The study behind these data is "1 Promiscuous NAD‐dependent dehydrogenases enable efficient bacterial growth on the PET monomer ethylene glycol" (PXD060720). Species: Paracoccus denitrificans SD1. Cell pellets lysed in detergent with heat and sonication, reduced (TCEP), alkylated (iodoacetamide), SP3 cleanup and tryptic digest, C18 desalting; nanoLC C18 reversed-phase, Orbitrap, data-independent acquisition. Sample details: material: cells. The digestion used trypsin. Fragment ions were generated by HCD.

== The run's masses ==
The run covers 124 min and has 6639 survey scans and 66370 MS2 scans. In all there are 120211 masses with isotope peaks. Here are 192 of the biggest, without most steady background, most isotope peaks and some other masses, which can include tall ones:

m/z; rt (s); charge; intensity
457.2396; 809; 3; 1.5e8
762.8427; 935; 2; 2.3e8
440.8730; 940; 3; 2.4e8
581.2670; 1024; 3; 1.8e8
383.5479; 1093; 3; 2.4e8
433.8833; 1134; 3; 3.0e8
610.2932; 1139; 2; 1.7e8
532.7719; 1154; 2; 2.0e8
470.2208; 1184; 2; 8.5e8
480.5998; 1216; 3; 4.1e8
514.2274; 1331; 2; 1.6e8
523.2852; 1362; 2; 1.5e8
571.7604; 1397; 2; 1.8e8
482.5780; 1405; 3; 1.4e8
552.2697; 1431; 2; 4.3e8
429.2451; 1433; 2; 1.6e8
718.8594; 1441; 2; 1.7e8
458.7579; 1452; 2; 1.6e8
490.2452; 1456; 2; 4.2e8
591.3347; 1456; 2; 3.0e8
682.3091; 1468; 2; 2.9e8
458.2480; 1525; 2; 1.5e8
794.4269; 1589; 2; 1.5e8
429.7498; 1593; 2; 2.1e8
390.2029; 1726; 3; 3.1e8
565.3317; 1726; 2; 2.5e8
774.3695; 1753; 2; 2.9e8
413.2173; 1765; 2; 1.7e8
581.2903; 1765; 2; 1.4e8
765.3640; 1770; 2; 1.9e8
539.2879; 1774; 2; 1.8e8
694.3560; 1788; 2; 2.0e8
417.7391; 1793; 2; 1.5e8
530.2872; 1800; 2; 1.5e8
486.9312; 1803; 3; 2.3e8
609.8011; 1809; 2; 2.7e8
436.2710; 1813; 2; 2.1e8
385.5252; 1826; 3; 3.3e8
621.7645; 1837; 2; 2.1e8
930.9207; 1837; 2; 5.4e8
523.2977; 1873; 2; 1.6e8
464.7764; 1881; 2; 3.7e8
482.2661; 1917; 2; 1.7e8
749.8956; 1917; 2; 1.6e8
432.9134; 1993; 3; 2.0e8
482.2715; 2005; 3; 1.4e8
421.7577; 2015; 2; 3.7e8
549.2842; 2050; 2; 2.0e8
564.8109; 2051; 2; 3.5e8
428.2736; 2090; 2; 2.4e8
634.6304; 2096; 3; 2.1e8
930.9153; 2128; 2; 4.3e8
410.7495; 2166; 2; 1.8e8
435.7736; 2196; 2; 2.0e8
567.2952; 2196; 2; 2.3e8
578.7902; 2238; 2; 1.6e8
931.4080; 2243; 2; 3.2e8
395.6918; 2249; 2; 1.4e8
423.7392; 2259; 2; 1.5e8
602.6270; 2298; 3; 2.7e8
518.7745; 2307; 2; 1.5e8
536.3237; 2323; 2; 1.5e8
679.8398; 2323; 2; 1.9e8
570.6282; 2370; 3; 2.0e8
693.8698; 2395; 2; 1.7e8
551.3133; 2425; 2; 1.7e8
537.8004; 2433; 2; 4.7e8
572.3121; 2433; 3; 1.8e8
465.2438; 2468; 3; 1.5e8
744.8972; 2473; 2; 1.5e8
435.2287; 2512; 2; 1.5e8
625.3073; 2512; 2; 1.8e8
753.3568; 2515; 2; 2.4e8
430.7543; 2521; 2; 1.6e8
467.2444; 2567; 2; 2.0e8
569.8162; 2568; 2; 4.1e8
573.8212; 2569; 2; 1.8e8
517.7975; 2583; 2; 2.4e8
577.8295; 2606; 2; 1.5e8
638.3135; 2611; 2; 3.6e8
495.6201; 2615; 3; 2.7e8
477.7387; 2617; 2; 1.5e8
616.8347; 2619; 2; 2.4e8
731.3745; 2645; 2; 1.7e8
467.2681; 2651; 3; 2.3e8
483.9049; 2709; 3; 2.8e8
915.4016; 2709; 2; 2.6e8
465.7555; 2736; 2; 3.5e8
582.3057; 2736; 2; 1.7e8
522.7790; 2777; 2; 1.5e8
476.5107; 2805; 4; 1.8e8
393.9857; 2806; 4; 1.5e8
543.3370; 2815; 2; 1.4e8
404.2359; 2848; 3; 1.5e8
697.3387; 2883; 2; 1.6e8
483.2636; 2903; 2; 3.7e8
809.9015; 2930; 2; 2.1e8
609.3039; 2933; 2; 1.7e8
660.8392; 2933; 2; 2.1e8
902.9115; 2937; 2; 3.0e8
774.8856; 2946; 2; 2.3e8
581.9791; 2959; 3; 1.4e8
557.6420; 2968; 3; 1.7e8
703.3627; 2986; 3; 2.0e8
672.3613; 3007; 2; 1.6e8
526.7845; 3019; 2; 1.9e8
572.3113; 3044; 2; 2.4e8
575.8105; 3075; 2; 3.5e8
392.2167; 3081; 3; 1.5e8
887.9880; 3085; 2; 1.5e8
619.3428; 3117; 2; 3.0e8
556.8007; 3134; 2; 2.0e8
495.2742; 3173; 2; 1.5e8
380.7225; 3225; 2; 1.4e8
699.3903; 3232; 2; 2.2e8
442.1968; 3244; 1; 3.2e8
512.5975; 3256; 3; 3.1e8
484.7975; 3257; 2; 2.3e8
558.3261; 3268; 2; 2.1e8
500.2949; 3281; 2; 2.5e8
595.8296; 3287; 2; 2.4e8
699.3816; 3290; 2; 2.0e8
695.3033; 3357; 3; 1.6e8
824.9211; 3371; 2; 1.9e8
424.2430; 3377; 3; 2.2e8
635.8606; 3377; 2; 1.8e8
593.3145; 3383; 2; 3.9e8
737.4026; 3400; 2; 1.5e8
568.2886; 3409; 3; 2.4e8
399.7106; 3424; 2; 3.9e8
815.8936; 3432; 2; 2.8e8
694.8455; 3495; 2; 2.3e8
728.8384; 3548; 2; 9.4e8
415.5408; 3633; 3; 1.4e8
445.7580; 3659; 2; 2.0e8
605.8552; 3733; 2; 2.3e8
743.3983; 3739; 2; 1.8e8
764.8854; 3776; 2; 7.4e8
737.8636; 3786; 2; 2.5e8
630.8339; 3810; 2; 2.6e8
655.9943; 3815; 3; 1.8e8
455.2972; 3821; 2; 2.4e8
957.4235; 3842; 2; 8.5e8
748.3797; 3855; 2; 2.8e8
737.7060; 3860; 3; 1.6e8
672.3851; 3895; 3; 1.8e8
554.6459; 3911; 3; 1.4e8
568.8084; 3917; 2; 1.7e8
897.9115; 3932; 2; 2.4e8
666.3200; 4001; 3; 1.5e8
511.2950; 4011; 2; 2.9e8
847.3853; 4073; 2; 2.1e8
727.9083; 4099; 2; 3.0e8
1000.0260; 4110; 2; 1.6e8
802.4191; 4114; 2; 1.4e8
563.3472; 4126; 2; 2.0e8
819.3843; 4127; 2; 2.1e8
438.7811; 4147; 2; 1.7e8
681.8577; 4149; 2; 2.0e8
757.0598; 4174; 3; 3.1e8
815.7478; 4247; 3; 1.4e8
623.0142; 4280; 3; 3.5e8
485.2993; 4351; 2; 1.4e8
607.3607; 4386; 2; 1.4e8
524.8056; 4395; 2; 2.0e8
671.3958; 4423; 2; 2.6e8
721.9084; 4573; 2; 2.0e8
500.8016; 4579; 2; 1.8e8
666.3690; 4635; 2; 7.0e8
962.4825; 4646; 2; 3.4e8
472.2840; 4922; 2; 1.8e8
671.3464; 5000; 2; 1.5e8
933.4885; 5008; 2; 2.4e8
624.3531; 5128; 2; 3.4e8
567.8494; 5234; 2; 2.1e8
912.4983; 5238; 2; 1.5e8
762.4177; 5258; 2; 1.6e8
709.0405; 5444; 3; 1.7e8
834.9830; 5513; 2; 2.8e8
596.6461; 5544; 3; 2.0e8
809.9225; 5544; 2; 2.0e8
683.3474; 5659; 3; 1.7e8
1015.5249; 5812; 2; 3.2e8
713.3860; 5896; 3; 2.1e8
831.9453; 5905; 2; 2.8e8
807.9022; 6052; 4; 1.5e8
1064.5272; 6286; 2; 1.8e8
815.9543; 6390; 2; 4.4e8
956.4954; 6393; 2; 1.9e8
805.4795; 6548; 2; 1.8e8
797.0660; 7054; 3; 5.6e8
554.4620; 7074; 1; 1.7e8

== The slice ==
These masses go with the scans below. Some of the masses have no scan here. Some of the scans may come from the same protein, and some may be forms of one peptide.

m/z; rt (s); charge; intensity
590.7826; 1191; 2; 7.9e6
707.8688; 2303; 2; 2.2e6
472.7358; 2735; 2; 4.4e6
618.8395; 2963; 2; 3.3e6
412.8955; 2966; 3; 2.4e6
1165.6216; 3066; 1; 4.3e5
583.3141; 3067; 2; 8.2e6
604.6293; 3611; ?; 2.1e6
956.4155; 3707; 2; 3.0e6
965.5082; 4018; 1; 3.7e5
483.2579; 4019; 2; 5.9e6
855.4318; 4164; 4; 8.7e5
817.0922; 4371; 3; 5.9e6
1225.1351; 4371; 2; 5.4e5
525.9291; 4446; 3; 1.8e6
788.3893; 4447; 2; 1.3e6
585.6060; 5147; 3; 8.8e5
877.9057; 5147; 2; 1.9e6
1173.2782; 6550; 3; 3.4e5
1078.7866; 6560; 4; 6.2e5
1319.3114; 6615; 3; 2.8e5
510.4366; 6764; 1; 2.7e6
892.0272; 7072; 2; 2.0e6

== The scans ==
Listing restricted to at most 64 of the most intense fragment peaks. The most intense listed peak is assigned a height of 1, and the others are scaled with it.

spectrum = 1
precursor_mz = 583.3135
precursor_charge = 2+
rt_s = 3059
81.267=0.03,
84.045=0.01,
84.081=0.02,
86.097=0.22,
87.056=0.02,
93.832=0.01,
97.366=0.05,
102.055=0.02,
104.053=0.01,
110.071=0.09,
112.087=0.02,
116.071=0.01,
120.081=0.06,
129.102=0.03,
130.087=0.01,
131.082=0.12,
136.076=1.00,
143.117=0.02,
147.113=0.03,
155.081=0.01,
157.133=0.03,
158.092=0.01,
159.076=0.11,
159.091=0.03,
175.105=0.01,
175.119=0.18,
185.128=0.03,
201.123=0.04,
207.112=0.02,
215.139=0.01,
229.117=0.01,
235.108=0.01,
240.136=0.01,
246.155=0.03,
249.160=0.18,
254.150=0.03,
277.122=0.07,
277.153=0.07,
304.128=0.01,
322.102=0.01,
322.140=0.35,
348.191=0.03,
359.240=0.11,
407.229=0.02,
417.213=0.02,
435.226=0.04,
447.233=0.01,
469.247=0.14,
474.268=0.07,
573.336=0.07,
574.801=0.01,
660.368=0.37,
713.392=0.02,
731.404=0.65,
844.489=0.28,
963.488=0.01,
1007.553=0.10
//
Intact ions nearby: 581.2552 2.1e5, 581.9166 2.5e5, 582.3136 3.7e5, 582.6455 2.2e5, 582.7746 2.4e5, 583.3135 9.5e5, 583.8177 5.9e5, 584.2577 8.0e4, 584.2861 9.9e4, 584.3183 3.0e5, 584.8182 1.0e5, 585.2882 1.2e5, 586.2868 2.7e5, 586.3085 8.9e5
Rank 1: SAYLASVDLAR (0.99)
Fragment assignments:
175.119 y1
246.155 y2
359.240 y3
474.268 y4
573.336 y5
660.368 y6
731.404 y7
844.489 y8
1007.553 y9
159.076 b2
322.140 b3
435.226 b4
158.092 y1-NH3
713.392 y7-H2O
304.128 b3-H2O
417.213 b4-H2O
131.082 a2
407.229 a4
574.801 prec-NH3++
157.133 int. LA-CO
185.128 int. LA
201.123 int. DL-CO
207.112 int. AY-CO
229.117 int. DL
235.108 int. AY
249.160 int. YL-CO
277.153 int. YL
348.191 int. AYL
86.097 immonium L/I
112.087 immonium R-NH3
136.076 immonium Y

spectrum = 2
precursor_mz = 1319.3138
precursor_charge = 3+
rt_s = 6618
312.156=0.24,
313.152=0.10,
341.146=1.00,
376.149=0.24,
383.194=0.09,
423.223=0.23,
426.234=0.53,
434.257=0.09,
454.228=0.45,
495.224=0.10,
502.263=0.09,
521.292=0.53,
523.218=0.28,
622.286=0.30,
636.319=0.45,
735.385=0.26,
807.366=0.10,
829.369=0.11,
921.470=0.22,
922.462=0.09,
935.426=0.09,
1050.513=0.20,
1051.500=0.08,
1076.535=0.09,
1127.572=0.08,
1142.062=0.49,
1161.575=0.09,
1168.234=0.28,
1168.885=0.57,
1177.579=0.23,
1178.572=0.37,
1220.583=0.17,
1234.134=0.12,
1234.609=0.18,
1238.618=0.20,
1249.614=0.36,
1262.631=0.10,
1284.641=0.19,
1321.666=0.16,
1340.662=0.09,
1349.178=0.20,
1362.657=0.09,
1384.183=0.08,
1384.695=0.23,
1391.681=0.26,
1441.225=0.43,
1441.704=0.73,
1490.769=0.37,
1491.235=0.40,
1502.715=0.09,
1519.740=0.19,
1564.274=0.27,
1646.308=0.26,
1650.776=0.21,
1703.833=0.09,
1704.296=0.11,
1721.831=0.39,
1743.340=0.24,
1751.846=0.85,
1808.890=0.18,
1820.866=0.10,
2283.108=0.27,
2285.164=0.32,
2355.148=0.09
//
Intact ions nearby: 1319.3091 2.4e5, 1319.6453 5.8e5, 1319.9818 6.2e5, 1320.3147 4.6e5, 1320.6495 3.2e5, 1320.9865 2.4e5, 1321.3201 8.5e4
Rank 1: GDAPLPDYFVNAQTLAPLDHVAMQAAAQEWVDSSISK (0.99)
Fragment assignments:
434.257 y4
521.292 y5
636.319 y6
735.385 y7
921.470 y8
1050.513 y9
1178.572 y10
1249.614 y11
1391.681 y13
1519.740 y14
1650.776 y15
1721.831 y16
1820.866 y17
2283.108 y21
1142.062 y21++
1177.579 y22++
1234.134 y23++
1284.641 y24++
1384.183 y26++
1441.225 y27++
1490.769 y28++
1564.274 y29++
1751.846 y32++
341.146 b4
454.228 b5
829.369 b8
1502.715 y14-NH3
1703.833 y16-H2O
1743.340 y32-NH3++
313.152 a4
426.234 a5
376.149 int. PDY
423.223 int. PLPD
523.218 int. PDYF
622.286 int. PDYFV
1384.695 y26++ isotope

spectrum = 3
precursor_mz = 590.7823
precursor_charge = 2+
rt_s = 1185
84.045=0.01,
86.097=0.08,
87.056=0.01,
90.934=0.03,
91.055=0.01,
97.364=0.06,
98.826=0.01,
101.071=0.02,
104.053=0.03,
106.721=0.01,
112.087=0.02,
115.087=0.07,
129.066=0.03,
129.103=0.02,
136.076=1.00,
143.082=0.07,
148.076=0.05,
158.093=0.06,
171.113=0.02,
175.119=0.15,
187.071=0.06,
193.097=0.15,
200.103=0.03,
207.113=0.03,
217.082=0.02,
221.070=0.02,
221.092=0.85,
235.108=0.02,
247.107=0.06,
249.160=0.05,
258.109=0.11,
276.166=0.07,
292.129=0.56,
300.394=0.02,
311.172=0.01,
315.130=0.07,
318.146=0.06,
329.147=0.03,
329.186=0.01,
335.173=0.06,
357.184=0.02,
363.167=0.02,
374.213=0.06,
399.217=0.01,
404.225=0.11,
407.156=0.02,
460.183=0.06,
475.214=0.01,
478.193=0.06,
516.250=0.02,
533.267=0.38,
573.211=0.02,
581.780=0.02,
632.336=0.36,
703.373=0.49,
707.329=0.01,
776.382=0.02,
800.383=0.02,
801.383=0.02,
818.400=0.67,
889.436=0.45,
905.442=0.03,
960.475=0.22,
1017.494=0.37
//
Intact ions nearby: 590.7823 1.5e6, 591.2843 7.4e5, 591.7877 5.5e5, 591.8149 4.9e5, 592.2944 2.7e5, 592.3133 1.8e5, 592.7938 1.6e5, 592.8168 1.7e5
Rank 1: YGAADAVEQTR (0.99)
Fragment assignments:
175.119 y1
276.166 y2
404.225 y3
533.267 y4
632.336 y5
703.373 y6
818.400 y7
889.436 y8
960.475 y9
1017.494 y10
221.092 b2
292.129 b3
363.167 b4
478.193 b5
158.093 y1-NH3
800.383 y7-H2O
460.183 b5-H2O
193.097 a2
335.173 a4
581.780 prec-H2O++
115.087 int. AA-CO
129.066 int. GA
143.082 int. AA
171.113 int. AV
187.071 int. AD
200.103 int. GAA
258.109 int. EQ
315.130 int. GAAD
329.147 int. AADA
84.045 immonium E-H2O
101.071 immonium Q
112.087 immonium R-NH3
136.076 immonium Y

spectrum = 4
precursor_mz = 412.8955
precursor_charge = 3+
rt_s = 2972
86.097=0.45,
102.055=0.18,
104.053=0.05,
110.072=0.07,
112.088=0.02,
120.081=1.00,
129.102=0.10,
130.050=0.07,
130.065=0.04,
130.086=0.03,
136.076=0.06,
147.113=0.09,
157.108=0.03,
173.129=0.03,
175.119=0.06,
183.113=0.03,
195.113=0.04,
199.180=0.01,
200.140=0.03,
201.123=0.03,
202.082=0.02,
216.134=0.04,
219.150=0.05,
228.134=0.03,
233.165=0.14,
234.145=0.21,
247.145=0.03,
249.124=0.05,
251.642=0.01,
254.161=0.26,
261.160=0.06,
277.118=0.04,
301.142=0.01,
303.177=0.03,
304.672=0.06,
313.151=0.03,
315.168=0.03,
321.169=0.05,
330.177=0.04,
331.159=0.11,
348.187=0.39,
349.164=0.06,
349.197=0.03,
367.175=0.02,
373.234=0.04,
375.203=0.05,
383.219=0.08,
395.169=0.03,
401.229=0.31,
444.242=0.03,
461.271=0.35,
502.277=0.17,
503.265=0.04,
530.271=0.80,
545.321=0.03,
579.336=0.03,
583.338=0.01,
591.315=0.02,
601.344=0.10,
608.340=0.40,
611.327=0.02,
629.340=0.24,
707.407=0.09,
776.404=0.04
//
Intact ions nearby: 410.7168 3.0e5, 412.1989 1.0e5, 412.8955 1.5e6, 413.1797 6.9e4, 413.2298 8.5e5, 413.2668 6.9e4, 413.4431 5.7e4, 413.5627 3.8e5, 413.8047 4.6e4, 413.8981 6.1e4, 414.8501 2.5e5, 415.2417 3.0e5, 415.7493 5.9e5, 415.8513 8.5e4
Rank 1: RPFEVFINSK (0.99)
Fragment assignments:
147.113 y1
234.145 y2
348.187 y3
461.271 y4
608.340 y5
304.672 y5++
707.407 y6
254.161 b2
401.229 b3
530.271 b4
629.340 b5
776.404 b6
129.102 y1-H2O
130.086 y1-NH3
216.134 y2-H2O
330.177 y3-H2O
331.159 y3-NH3
444.242 y4-NH3
591.315 y5-NH3
383.219 b3-H2O
611.327 b5-H2O
373.234 a3
502.277 a4
601.344 a5
200.140 int. IN-CO
202.082 int. NS
219.150 int. VF-CO
228.134 int. IN
233.165 int. FI-CO
247.145 int. VF
249.124 int. FE-CO
261.160 int. FI
277.118 int. FE
315.168 int. INS
375.203 int. FIN
86.097 immonium L/I
102.055 immonium E
112.088 immonium R-NH3
120.081 immonium F

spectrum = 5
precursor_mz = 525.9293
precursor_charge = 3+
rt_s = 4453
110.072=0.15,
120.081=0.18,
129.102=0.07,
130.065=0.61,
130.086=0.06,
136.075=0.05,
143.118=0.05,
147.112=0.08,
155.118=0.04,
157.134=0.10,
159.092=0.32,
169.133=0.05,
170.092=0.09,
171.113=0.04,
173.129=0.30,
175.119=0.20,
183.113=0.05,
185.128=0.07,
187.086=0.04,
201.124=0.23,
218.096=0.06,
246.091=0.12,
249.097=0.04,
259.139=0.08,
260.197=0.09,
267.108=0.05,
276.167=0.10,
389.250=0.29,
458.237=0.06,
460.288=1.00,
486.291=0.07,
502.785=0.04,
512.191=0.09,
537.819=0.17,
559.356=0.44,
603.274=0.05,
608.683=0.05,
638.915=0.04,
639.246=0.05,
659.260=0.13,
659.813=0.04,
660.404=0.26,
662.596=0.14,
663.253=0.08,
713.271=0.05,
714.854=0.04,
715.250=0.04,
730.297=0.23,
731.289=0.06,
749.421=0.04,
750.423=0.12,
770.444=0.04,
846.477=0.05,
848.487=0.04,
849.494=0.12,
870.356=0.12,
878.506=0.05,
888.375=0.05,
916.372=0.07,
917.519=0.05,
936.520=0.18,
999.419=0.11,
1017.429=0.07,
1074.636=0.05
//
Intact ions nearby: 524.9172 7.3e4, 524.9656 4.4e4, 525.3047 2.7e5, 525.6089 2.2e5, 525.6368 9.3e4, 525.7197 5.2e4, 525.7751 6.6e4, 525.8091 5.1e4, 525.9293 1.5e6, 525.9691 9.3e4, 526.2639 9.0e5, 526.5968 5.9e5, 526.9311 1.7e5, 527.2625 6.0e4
Rank 1: NMEHFAWTVALTR (0.99)
Fragment assignments:
175.119 y1
276.167 y2
389.250 y3
460.288 y4
559.356 y5
660.404 y6
846.477 y7
917.519 y8
246.091 b2
512.191 b4
659.260 b5
730.297 b6
916.372 b7
1017.429 b8
259.139 y2-NH3
713.271 b6-NH3
999.419 b8-H2O
218.096 a2
888.375 a7
143.118 int. VA-CO
157.134 int. AL-CO
171.113 int. VA
173.129 int. TV-CO
183.113 int. TV-H2O
185.128 int. AL
201.124 int. TV
249.097 int. EH-H2O
267.108 int. EH
458.237 int. AWTV
110.072 immonium H
120.081 immonium F
159.092 immonium W

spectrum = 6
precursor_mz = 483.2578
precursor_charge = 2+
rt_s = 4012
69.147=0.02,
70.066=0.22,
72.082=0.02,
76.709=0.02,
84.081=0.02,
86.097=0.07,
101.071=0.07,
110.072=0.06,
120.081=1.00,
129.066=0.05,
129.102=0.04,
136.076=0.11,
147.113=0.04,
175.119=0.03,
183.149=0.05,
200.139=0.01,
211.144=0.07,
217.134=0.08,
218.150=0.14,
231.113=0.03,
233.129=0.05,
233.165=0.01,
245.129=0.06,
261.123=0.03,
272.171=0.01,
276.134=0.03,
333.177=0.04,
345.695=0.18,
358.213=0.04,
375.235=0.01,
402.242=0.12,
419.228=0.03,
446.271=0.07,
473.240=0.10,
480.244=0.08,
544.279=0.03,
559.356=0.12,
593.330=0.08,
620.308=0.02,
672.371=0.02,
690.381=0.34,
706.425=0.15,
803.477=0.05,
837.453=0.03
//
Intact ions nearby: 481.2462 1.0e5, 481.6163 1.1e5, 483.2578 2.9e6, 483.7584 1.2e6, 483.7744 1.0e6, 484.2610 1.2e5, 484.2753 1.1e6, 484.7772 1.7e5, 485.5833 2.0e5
Rank 1: GAFPLFDAK (0.99)
Fragment assignments:
147.113 y1
218.150 y2
333.177 y3
480.244 y4
593.330 y5
690.381 y6
345.695 y6++
837.453 y7
419.228 y7++
129.066 b2
276.134 b3
129.102 y1-H2O
200.139 y2-H2O
672.371 y6-H2O
101.071 a2
183.149 int. PL-CO
211.144 int. PL
217.134 int. FP-CO
245.129 int. FP
358.213 int. FPL
473.240 int. PLFD
544.279 int. PLFDA
70.066 immonium P
84.081 immonium K-NH3
86.097 immonium L/I
120.081 immonium F
Probably co-isolated: YPFLASLR [z=2] - y1 175.119, b2 261.123, y3 375.235, y4 446.271, y5 559.356, y6 706.425, y7 803.477

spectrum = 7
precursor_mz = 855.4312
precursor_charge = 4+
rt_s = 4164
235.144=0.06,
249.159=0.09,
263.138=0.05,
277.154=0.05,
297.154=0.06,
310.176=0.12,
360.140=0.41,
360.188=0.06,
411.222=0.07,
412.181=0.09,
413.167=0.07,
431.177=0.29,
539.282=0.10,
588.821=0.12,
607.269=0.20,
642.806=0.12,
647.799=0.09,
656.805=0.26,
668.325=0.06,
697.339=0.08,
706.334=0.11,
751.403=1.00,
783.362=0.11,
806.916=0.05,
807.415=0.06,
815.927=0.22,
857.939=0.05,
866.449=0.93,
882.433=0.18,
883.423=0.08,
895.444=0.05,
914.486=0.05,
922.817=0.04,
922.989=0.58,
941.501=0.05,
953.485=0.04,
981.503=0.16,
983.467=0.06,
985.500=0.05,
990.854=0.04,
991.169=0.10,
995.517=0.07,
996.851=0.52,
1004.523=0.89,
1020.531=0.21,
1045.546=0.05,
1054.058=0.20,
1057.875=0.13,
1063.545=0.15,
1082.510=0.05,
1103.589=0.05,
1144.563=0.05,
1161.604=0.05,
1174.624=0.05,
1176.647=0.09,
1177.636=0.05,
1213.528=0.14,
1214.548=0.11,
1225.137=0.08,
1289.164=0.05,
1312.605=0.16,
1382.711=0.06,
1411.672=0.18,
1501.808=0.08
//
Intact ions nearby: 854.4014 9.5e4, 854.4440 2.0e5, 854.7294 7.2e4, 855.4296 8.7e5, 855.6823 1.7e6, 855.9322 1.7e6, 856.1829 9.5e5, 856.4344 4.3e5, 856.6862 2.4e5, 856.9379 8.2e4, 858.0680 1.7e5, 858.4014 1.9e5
Rank 1: TEEAPQADKGADVVYLTEPLDRPAALEGATYK (0.99)
Fragment assignments:
310.176 y2
411.222 y3
539.282 y5
668.325 y6
1020.531 y10
1176.647 y11
588.821 y11++
1501.808 y14
751.403 y14++
815.927 y15++
866.449 y16++
922.989 y17++
1004.523 y18++
1054.058 y19++
1103.589 y20++
1225.137 y23++
1289.164 y24++
996.851 y28+++
1063.545 y30+++
360.140 b3
431.177 b4
1213.528 b12
607.269 b12++
1312.605 b13
656.805 b13++
1411.672 b14
706.334 b14++
806.916 y15-H2O++
807.415 y15-NH3++
857.939 y16-NH3++
914.486 y17-NH3++
995.517 y18-H2O++
1045.546 y19-NH3++
413.167 b4-H2O
647.799 b13-H2O++
697.339 b14-H2O++
235.144 int. VY-CO
249.159 int. YL-CO
263.138 int. VY
277.154 int. YL
297.154 int. APQ
412.181 int. PQAD

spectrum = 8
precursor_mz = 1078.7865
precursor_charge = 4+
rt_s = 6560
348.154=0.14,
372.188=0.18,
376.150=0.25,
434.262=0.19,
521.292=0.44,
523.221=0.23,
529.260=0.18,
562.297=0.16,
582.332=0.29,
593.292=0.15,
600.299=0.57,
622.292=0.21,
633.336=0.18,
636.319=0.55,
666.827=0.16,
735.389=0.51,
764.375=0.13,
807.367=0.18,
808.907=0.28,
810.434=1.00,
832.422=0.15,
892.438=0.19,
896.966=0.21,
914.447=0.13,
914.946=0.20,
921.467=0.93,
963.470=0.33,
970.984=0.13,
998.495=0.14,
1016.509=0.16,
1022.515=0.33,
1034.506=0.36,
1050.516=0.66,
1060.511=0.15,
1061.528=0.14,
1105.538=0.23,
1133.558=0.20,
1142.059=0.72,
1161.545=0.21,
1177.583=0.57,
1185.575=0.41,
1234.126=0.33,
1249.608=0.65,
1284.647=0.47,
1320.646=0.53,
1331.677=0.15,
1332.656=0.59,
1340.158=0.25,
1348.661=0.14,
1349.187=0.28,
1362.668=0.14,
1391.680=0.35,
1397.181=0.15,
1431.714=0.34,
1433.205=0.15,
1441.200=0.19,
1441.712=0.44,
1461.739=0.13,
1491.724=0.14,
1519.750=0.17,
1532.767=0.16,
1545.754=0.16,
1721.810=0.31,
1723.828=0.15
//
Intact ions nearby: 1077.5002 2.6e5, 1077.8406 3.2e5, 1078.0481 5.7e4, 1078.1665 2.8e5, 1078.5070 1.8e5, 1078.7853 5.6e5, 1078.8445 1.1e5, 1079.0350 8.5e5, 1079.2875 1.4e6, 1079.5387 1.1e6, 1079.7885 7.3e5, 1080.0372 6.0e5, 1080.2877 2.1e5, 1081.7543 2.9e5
Compared with scan 2, the neutral mass is about 356.20 Da heavier. Recurring here: scan 2's y13, y14, y16, y21++, y22++, y23++, y24++ and y27++. Shifted by that mass: that scan's b5 to 810.434 (b8 here), b8 to 1185.575 (b11 here).
Rank 1: DLKGDAPLPDYFVNAQTLAPLDHVAMQAAAQEWVDSSISK (0.99)
Fragment assignments:
434.262 y4
521.292 y5
636.319 y6
735.389 y7
921.467 y8
1050.516 y9
1249.608 y11
1320.646 y12
1391.680 y13
1519.750 y14
1721.810 y16
1142.059 y21++
1177.583 y22++
1234.126 y23++
1284.647 y24++
1348.661 y25++
1441.200 y27++
529.260 b5
600.299 b6
810.434 b8
1022.515 b10
1185.575 b11
593.292 b11++
1332.656 b12
666.827 b12++
1431.714 b13
1545.754 b14
808.907 b15++
1331.677 b25++
1161.545 y10-NH3
1133.558 y21-NH3++
1340.158 y25-NH3++
764.375 b14-H2O++
914.447 b17-H2O++
914.946 b17-NH3++
970.984 b18-H2O++
372.188 int. KGDA
376.150 int. PDY
523.221 int. PDYF
562.297 int. PLDHV
633.336 int. PLDHVA
1441.712 y27++ isotope

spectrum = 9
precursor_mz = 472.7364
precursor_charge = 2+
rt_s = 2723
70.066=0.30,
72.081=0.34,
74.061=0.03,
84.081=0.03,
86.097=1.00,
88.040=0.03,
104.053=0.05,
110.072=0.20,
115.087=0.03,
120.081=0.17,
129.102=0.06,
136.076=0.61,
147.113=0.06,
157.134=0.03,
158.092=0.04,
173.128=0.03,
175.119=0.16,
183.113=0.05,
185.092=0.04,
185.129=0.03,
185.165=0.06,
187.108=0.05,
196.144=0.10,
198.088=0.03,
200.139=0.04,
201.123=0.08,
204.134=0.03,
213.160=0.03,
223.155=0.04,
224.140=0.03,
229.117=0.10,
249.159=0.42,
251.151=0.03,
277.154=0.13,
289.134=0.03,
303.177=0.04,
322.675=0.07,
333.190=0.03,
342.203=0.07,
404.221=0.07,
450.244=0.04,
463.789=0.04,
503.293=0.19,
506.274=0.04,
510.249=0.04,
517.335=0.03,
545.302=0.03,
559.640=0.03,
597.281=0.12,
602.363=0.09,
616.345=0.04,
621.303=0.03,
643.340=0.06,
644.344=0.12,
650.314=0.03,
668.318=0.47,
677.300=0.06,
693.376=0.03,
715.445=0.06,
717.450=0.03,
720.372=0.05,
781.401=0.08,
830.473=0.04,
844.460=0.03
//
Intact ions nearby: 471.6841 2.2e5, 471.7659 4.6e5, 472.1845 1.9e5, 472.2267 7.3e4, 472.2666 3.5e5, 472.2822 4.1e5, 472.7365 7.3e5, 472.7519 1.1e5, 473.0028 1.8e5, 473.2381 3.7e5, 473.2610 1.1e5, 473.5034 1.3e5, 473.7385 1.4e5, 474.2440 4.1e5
Rank 1: YLASGFMR (0.99)
Fragment assignments:
175.119 y1
510.249 y4
597.281 y5
668.318 y6
781.401 y7
277.154 b2
158.092 y1-NH3
289.134 y2-NH3
650.314 y6-H2O
621.303 b6-H2O
249.159 a2
157.134 int. LA-CO
185.129 int. LA
86.097 immonium L/I
104.053 immonium M
120.081 immonium F
136.076 immonium Y
Probably co-isolated: LDLVVAGTR [z=2] - b2 229.117, y3 333.190, b3 342.203, y5 503.293, y6 602.363, y7 715.445, y8 830.473

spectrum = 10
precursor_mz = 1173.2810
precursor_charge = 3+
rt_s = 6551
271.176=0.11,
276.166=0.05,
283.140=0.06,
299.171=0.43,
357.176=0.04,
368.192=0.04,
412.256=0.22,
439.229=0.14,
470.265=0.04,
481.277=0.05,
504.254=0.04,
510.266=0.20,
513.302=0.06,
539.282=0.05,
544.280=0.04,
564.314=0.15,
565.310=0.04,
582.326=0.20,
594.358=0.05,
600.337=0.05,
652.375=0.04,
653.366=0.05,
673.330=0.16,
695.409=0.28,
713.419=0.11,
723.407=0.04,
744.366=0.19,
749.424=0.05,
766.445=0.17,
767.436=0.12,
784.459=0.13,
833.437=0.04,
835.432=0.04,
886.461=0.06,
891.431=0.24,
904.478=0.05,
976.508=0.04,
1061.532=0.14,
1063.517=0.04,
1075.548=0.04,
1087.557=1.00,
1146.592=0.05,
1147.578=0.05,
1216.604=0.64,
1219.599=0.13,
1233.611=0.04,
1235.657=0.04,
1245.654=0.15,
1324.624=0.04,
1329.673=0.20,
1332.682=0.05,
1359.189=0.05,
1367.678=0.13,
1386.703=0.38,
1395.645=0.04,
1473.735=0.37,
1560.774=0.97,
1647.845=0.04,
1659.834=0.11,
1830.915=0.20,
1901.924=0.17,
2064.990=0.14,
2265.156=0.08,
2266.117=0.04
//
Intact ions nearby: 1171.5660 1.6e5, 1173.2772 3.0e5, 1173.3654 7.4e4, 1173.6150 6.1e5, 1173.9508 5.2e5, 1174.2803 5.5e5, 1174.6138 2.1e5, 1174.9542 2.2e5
Rank 1: NALLTSIAPTGTISLYAGNVSSGIEPVFAYAYTR (0.99)
Fragment assignments:
276.166 y2
439.229 y3
510.266 y4
673.330 y5
744.366 y6
891.431 y7
1087.557 y9
544.280 y9++
1216.604 y10
1329.673 y11
1386.703 y12
1473.735 y13
1560.774 y14
1659.834 y15
1830.915 y17
1901.924 y18
2064.990 y19
1367.678 y26++
299.171 b3
412.256 b4
513.302 b5
600.337 b6
713.419 b7
784.459 b8
1359.189 y26-NH3++
582.326 b6-H2O
695.409 b7-H2O
766.445 b8-H2O
767.436 b8-NH3
271.176 a3
357.176 int. PTGT

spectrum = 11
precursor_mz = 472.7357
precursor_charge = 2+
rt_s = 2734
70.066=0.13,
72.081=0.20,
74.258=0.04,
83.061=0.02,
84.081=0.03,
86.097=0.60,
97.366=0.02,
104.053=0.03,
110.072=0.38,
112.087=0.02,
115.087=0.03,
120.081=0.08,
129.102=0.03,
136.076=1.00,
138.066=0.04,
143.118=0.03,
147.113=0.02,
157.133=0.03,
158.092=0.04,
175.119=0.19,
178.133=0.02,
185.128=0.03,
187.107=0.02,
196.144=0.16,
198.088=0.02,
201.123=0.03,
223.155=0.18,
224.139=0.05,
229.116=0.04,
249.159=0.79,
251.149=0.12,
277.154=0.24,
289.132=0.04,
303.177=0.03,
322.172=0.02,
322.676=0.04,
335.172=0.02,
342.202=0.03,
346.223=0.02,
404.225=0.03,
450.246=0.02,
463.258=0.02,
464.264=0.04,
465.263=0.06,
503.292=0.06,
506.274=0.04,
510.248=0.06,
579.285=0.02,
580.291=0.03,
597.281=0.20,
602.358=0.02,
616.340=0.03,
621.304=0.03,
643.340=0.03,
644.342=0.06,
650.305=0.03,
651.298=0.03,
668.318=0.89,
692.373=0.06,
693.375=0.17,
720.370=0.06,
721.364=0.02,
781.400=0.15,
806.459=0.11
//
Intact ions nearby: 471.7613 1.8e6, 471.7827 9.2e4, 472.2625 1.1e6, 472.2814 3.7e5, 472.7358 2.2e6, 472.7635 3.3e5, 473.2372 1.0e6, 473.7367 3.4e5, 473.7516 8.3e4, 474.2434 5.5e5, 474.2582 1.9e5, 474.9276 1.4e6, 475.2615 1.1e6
Same precursor as scan 9 and at about the same time. Recurring here: scan 9's b2, y1, y4, y5, y6 and y7.
Rank 1: YLASGFMR (0.99)
Fragment assignments:
175.119 y1
510.248 y4
597.281 y5
668.318 y6
781.400 y7
277.154 b2
158.092 y1-NH3
289.132 y2-NH3
650.305 y6-H2O
621.304 b6-H2O
249.159 a2
157.133 int. LA-CO
185.128 int. LA
86.097 immonium L/I
104.053 immonium M
112.087 immonium R-NH3
120.081 immonium F
136.076 immonium Y
Probably co-isolated: LDLVVAGTR [z=2] - b2 229.116, b3 342.202, y4 404.225, y5 503.292, y6 602.358

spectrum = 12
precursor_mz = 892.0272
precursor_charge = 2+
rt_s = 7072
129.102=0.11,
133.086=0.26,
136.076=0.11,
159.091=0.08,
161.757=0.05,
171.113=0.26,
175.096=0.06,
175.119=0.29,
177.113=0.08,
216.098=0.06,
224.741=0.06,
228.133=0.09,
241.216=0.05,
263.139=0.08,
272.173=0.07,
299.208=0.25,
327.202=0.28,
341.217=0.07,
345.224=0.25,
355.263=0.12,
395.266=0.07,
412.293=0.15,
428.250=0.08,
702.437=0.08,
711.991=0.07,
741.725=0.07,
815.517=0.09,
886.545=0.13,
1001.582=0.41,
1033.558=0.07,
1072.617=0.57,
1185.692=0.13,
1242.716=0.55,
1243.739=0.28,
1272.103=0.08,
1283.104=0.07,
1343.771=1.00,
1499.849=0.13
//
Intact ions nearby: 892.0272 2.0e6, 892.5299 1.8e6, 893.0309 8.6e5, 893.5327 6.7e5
Rank 1: IGLGVTGLADALLMLGLR (0.99)
Fragment assignments:
175.119 y1
345.224 y3
702.437 y6
815.517 y7
886.545 y8
1001.582 y9
1072.617 y10
1185.692 y11
1242.716 y12
1343.771 y13
1499.849 y15
171.113 b2
341.217 b4
228.133 int. GLG
327.202 int. GLGV

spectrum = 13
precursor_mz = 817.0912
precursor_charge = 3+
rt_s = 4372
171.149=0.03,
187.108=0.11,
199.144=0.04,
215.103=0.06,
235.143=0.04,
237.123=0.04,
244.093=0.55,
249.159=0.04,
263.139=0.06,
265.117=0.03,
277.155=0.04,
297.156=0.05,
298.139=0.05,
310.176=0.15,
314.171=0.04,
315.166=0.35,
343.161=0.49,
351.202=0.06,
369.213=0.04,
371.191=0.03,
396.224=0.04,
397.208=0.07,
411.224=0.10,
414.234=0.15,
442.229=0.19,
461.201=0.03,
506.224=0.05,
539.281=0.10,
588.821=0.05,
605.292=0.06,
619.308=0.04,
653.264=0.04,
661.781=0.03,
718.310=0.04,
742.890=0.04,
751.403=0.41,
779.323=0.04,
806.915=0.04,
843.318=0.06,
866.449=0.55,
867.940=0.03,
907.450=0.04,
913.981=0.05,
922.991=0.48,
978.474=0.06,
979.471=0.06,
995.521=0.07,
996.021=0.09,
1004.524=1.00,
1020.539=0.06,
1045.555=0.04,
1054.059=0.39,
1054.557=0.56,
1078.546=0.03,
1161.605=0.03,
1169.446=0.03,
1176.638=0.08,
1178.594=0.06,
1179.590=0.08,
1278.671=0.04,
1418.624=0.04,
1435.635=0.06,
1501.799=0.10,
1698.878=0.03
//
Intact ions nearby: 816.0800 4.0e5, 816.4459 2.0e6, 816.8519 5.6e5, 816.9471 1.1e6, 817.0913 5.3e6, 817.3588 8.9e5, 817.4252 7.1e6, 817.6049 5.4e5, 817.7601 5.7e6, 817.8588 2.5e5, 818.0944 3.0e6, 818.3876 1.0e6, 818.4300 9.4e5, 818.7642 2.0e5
Relative to scan 7, the neutral mass is about 969.44 Da lighter. Recurring here: that scan's y11, y11++, y14, y14++, y16++, y17++, y18++ and y19++. Moved by the same mass: that scan's b13 to 343.161 (b4 here), b14 to 442.229 (b5 here).
Rank 1: GADVVYLTEPLDRPAALEGATYK (0.99)
Fragment assignments:
310.176 y2
411.224 y3
539.281 y5
1020.539 y10
1176.638 y11
588.821 y11++
1501.799 y14
751.403 y14++
866.449 y16++
922.991 y17++
1004.524 y18++
1054.059 y19++
244.093 b3
343.161 b4
442.229 b5
605.292 b6
742.890 y14-NH3++
806.915 y15-H2O++
913.981 y17-H2O++
995.521 y18-H2O++
315.166 a4
414.234 a5
171.149 int. VV-CO
187.108 int. DV-CO
199.144 int. VV
215.103 int. DV
235.143 int. VY-CO
237.123 int. TY-CO
249.159 int. YL-CO
263.139 int. VY
265.117 int. TY
277.155 int. YL
314.171 int. DVV
371.191 int. ALEG
996.021 y18-H2O++ isotope
1054.557 y19++ isotope

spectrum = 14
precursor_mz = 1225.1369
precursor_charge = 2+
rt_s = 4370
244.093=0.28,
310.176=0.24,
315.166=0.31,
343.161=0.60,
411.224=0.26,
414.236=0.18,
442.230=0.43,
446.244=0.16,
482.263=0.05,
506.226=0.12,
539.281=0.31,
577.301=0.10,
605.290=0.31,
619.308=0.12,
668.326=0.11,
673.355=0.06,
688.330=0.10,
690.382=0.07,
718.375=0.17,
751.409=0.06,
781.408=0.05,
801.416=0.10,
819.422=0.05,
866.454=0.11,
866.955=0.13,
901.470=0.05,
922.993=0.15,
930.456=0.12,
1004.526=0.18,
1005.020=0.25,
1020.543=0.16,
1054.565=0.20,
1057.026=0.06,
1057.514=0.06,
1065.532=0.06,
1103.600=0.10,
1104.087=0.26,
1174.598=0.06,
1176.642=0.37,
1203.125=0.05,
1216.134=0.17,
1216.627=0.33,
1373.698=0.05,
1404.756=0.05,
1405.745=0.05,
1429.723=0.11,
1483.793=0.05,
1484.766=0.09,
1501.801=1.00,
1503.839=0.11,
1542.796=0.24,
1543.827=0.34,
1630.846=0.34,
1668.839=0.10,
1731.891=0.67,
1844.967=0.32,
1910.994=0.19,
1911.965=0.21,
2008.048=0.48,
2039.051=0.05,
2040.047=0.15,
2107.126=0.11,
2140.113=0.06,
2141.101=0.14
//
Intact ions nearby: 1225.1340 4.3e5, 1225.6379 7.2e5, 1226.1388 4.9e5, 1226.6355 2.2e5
The same neutral mass as scan 13, at another charge and at about the same time. Shared peaks include scan 13's y5, y10, y11, y14, y14++, y16++, y17++ and y18++.
Rank 1: GADVVYLTEPLDRPAALEGATYK (0.99)
Fragment assignments:
310.176 y2
411.224 y3
482.263 y4
539.281 y5
668.326 y6
781.408 y7
1020.543 y10
1176.642 y11
1404.756 y13
1501.801 y14
751.409 y14++
1630.846 y15
1731.891 y16
866.454 y16++
1844.967 y17
922.993 y17++
2008.048 y18
1004.526 y18++
2107.126 y19
1103.600 y20++
244.093 b3
343.161 b4
442.230 b5
605.290 b6
718.375 b7
819.422 b8
1429.723 b13
1668.839 b16
1910.994 b18
2039.051 b20
2140.113 b21
1483.793 y14-H2O
1484.766 y14-NH3
801.416 b8-H2O
930.456 b9-H2O
315.166 a4
414.236 a5
577.301 a6
690.382 a7
1216.134 prec-H2O++
1216.627 prec-NH3++
866.955 y16++ isotope
1005.020 y18++ isotope
2141.101 b21 isotope

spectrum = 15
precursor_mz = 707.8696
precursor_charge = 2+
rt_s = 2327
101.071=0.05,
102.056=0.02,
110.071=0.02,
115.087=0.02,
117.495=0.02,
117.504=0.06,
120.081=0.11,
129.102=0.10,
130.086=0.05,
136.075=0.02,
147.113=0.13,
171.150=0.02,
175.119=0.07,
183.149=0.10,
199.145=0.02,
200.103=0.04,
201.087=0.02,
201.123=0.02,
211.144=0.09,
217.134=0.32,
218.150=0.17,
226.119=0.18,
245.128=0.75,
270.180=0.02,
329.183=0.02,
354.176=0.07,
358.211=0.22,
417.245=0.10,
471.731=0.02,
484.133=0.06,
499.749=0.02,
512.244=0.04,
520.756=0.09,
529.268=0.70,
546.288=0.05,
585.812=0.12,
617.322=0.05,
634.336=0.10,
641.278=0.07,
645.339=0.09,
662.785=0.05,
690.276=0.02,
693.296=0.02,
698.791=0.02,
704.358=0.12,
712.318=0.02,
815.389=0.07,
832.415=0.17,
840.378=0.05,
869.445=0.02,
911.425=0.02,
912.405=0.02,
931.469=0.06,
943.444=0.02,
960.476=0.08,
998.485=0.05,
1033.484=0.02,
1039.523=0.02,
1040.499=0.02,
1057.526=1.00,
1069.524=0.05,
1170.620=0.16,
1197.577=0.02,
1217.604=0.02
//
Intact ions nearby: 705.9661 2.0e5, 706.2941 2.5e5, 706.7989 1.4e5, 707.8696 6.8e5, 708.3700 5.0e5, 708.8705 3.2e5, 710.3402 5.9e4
Rank 1: FPLPQQSAEAQAK (0.99)
Fragment assignments:
147.113 y1
218.150 y2
417.245 y4
546.288 y5
617.322 y6
704.358 y7
832.415 y8
960.476 y9
1057.526 y10
529.268 y10++
1170.620 y11
585.812 y11++
634.336 y12++
245.128 b2
358.211 b3
869.445 b8
998.485 b9
1069.524 b10
1197.577 b11
129.102 y1-H2O
130.086 y1-NH3
201.123 y2-NH3
329.183 y3-NH3
815.389 y8-NH3
943.444 y9-NH3
471.731 y9-H2O++
1039.523 y10-H2O
1040.499 y10-NH3
520.756 y10-NH3++
217.134 a2
183.149 int. PL-CO
200.103 int. AQ
201.087 int. AE
211.144 int. PL
226.119 int. PQ
354.176 int. PQQ
512.244 int. PQQSA
101.071 immonium Q
102.056 immonium E
120.081 immonium F

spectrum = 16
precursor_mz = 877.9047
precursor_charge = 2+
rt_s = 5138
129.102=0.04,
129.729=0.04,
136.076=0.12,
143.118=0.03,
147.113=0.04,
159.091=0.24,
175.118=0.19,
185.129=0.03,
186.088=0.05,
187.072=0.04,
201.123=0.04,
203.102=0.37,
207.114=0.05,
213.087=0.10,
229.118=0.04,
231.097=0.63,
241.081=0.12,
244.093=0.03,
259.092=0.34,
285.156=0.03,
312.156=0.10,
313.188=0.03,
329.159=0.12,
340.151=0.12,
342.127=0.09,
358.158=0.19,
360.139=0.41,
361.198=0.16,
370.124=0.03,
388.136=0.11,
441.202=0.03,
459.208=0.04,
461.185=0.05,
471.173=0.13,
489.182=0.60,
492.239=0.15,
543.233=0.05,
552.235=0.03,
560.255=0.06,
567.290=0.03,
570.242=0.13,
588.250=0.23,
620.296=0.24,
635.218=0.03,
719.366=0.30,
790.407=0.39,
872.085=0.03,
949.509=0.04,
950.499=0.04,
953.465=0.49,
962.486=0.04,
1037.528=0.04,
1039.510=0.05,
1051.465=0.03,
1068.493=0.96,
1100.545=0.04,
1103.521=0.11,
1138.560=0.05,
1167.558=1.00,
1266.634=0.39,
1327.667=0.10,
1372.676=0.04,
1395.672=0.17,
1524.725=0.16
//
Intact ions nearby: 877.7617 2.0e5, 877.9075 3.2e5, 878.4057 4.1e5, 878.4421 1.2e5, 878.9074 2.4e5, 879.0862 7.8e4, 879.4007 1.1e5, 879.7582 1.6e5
Rank 1: TEEEVVDYAVQMWR (0.99)
Fragment assignments:
175.118 y1
361.198 y2
492.239 y3
620.296 y4
719.366 y5
790.407 y6
953.465 y7
1068.493 y8
1167.558 y9
1266.634 y10
1395.672 y11
1524.725 y12
231.097 b2
360.139 b3
489.182 b4
588.250 b5
1051.465 y8-NH3
213.087 b2-H2O
342.127 b3-H2O
471.173 b4-H2O
570.242 b5-H2O
203.102 a2
461.185 a4
560.255 a5
201.123 int. EV-CO
229.118 int. EV
241.081 int. EE-H2O
259.092 int. EE
340.151 int. EEV-H2O
358.158 int. EEV
370.124 int. EEE-H2O
388.136 int. EEE
136.076 immonium Y
159.091 immonium W

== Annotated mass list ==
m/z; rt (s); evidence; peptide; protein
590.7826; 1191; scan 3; YGAADAVEQTR; Vitamin B12-dependent ribonucleotide reductase (A1B0L8)
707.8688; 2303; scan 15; FPLPQQSAEAQAK; Vitamin B12-dependent ribonucleotide reductase (A1B0L8)
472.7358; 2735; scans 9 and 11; YLASGFMR; Vitamin B12-dependent ribonucleotide reductase (A1B0L8)
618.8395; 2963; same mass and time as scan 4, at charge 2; RPFEVFINSK; Vitamin B12-dependent ribonucleotide reductase (A1B0L8)
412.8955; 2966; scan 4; RPFEVFINSK; Vitamin B12-dependent ribonucleotide reductase (A1B0L8)
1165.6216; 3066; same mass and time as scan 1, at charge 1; SAYLASVDLAR; Vitamin B12-dependent ribonucleotide reductase (A1B0L8)
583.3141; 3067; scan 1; SAYLASVDLAR; Vitamin B12-dependent ribonucleotide reductase (A1B0L8)
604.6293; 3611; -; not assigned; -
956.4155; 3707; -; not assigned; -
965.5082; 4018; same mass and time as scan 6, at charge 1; GAFPLFDAK; Vitamin B12-dependent ribonucleotide reductase (A1B0L8)
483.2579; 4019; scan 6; GAFPLFDAK; Vitamin B12-dependent ribonucleotide reductase (A1B0L8)
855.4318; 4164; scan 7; TEEAPQADKGADVVYLTEPLDRPAALEGATYK; Vitamin B12-dependent ribonucleotide reductase (A1B0L8)
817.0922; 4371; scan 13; GADVVYLTEPLDRPAALEGATYK; Vitamin B12-dependent ribonucleotide reductase (A1B0L8)
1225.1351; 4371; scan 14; GADVVYLTEPLDRPAALEGATYK; Vitamin B12-dependent ribonucleotide reductase (A1B0L8)
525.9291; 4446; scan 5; NMEHFAWTVALTR; Vitamin B12-dependent ribonucleotide reductase (A1B0L8)
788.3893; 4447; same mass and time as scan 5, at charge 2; NMEHFAWTVALTR; Vitamin B12-dependent ribonucleotide reductase (A1B0L8)
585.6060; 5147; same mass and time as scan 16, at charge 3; TEEEVVDYAVQMWR; Vitamin B12-dependent ribonucleotide reductase (A1B0L8)
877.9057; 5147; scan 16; TEEEVVDYAVQMWR; Vitamin B12-dependent ribonucleotide reductase (A1B0L8)
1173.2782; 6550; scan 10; NALLTSIAPTGTISLYAGNVSSGIEPVFAYAYTR; Vitamin B12-dependent ribonucleotide reductase (A1B0L8)
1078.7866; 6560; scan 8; DLKGDAPLPDYFVNAQTLAPLDHVAMQAAAQEWVDSSISK; Vitamin B12-dependent ribonucleotide reductase (A1B0L8)
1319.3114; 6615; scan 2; GDAPLPDYFVNAQTLAPLDHVAMQAAAQEWVDSSISK; Vitamin B12-dependent ribonucleotide reductase (A1B0L8)
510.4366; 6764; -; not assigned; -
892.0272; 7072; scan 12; IGLGVTGLADALLMLGLR; Vitamin B12-dependent ribonucleotide reductase (A1B0L8)

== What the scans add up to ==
- Scans 1, 2, 3, 4, 5, 6, 7, 8, 9, 10, 11, 12, 13, 14, 15 and 16: 14 peptides of Vitamin B12-dependent ribonucleotide reductase (Pden_0951, A1B0L8). These scans cover residues 325-337, 340-368, 377-387, 390-398, 400-407, 424-457, 467-520, 567-598 and 622-644 of its 754 residues.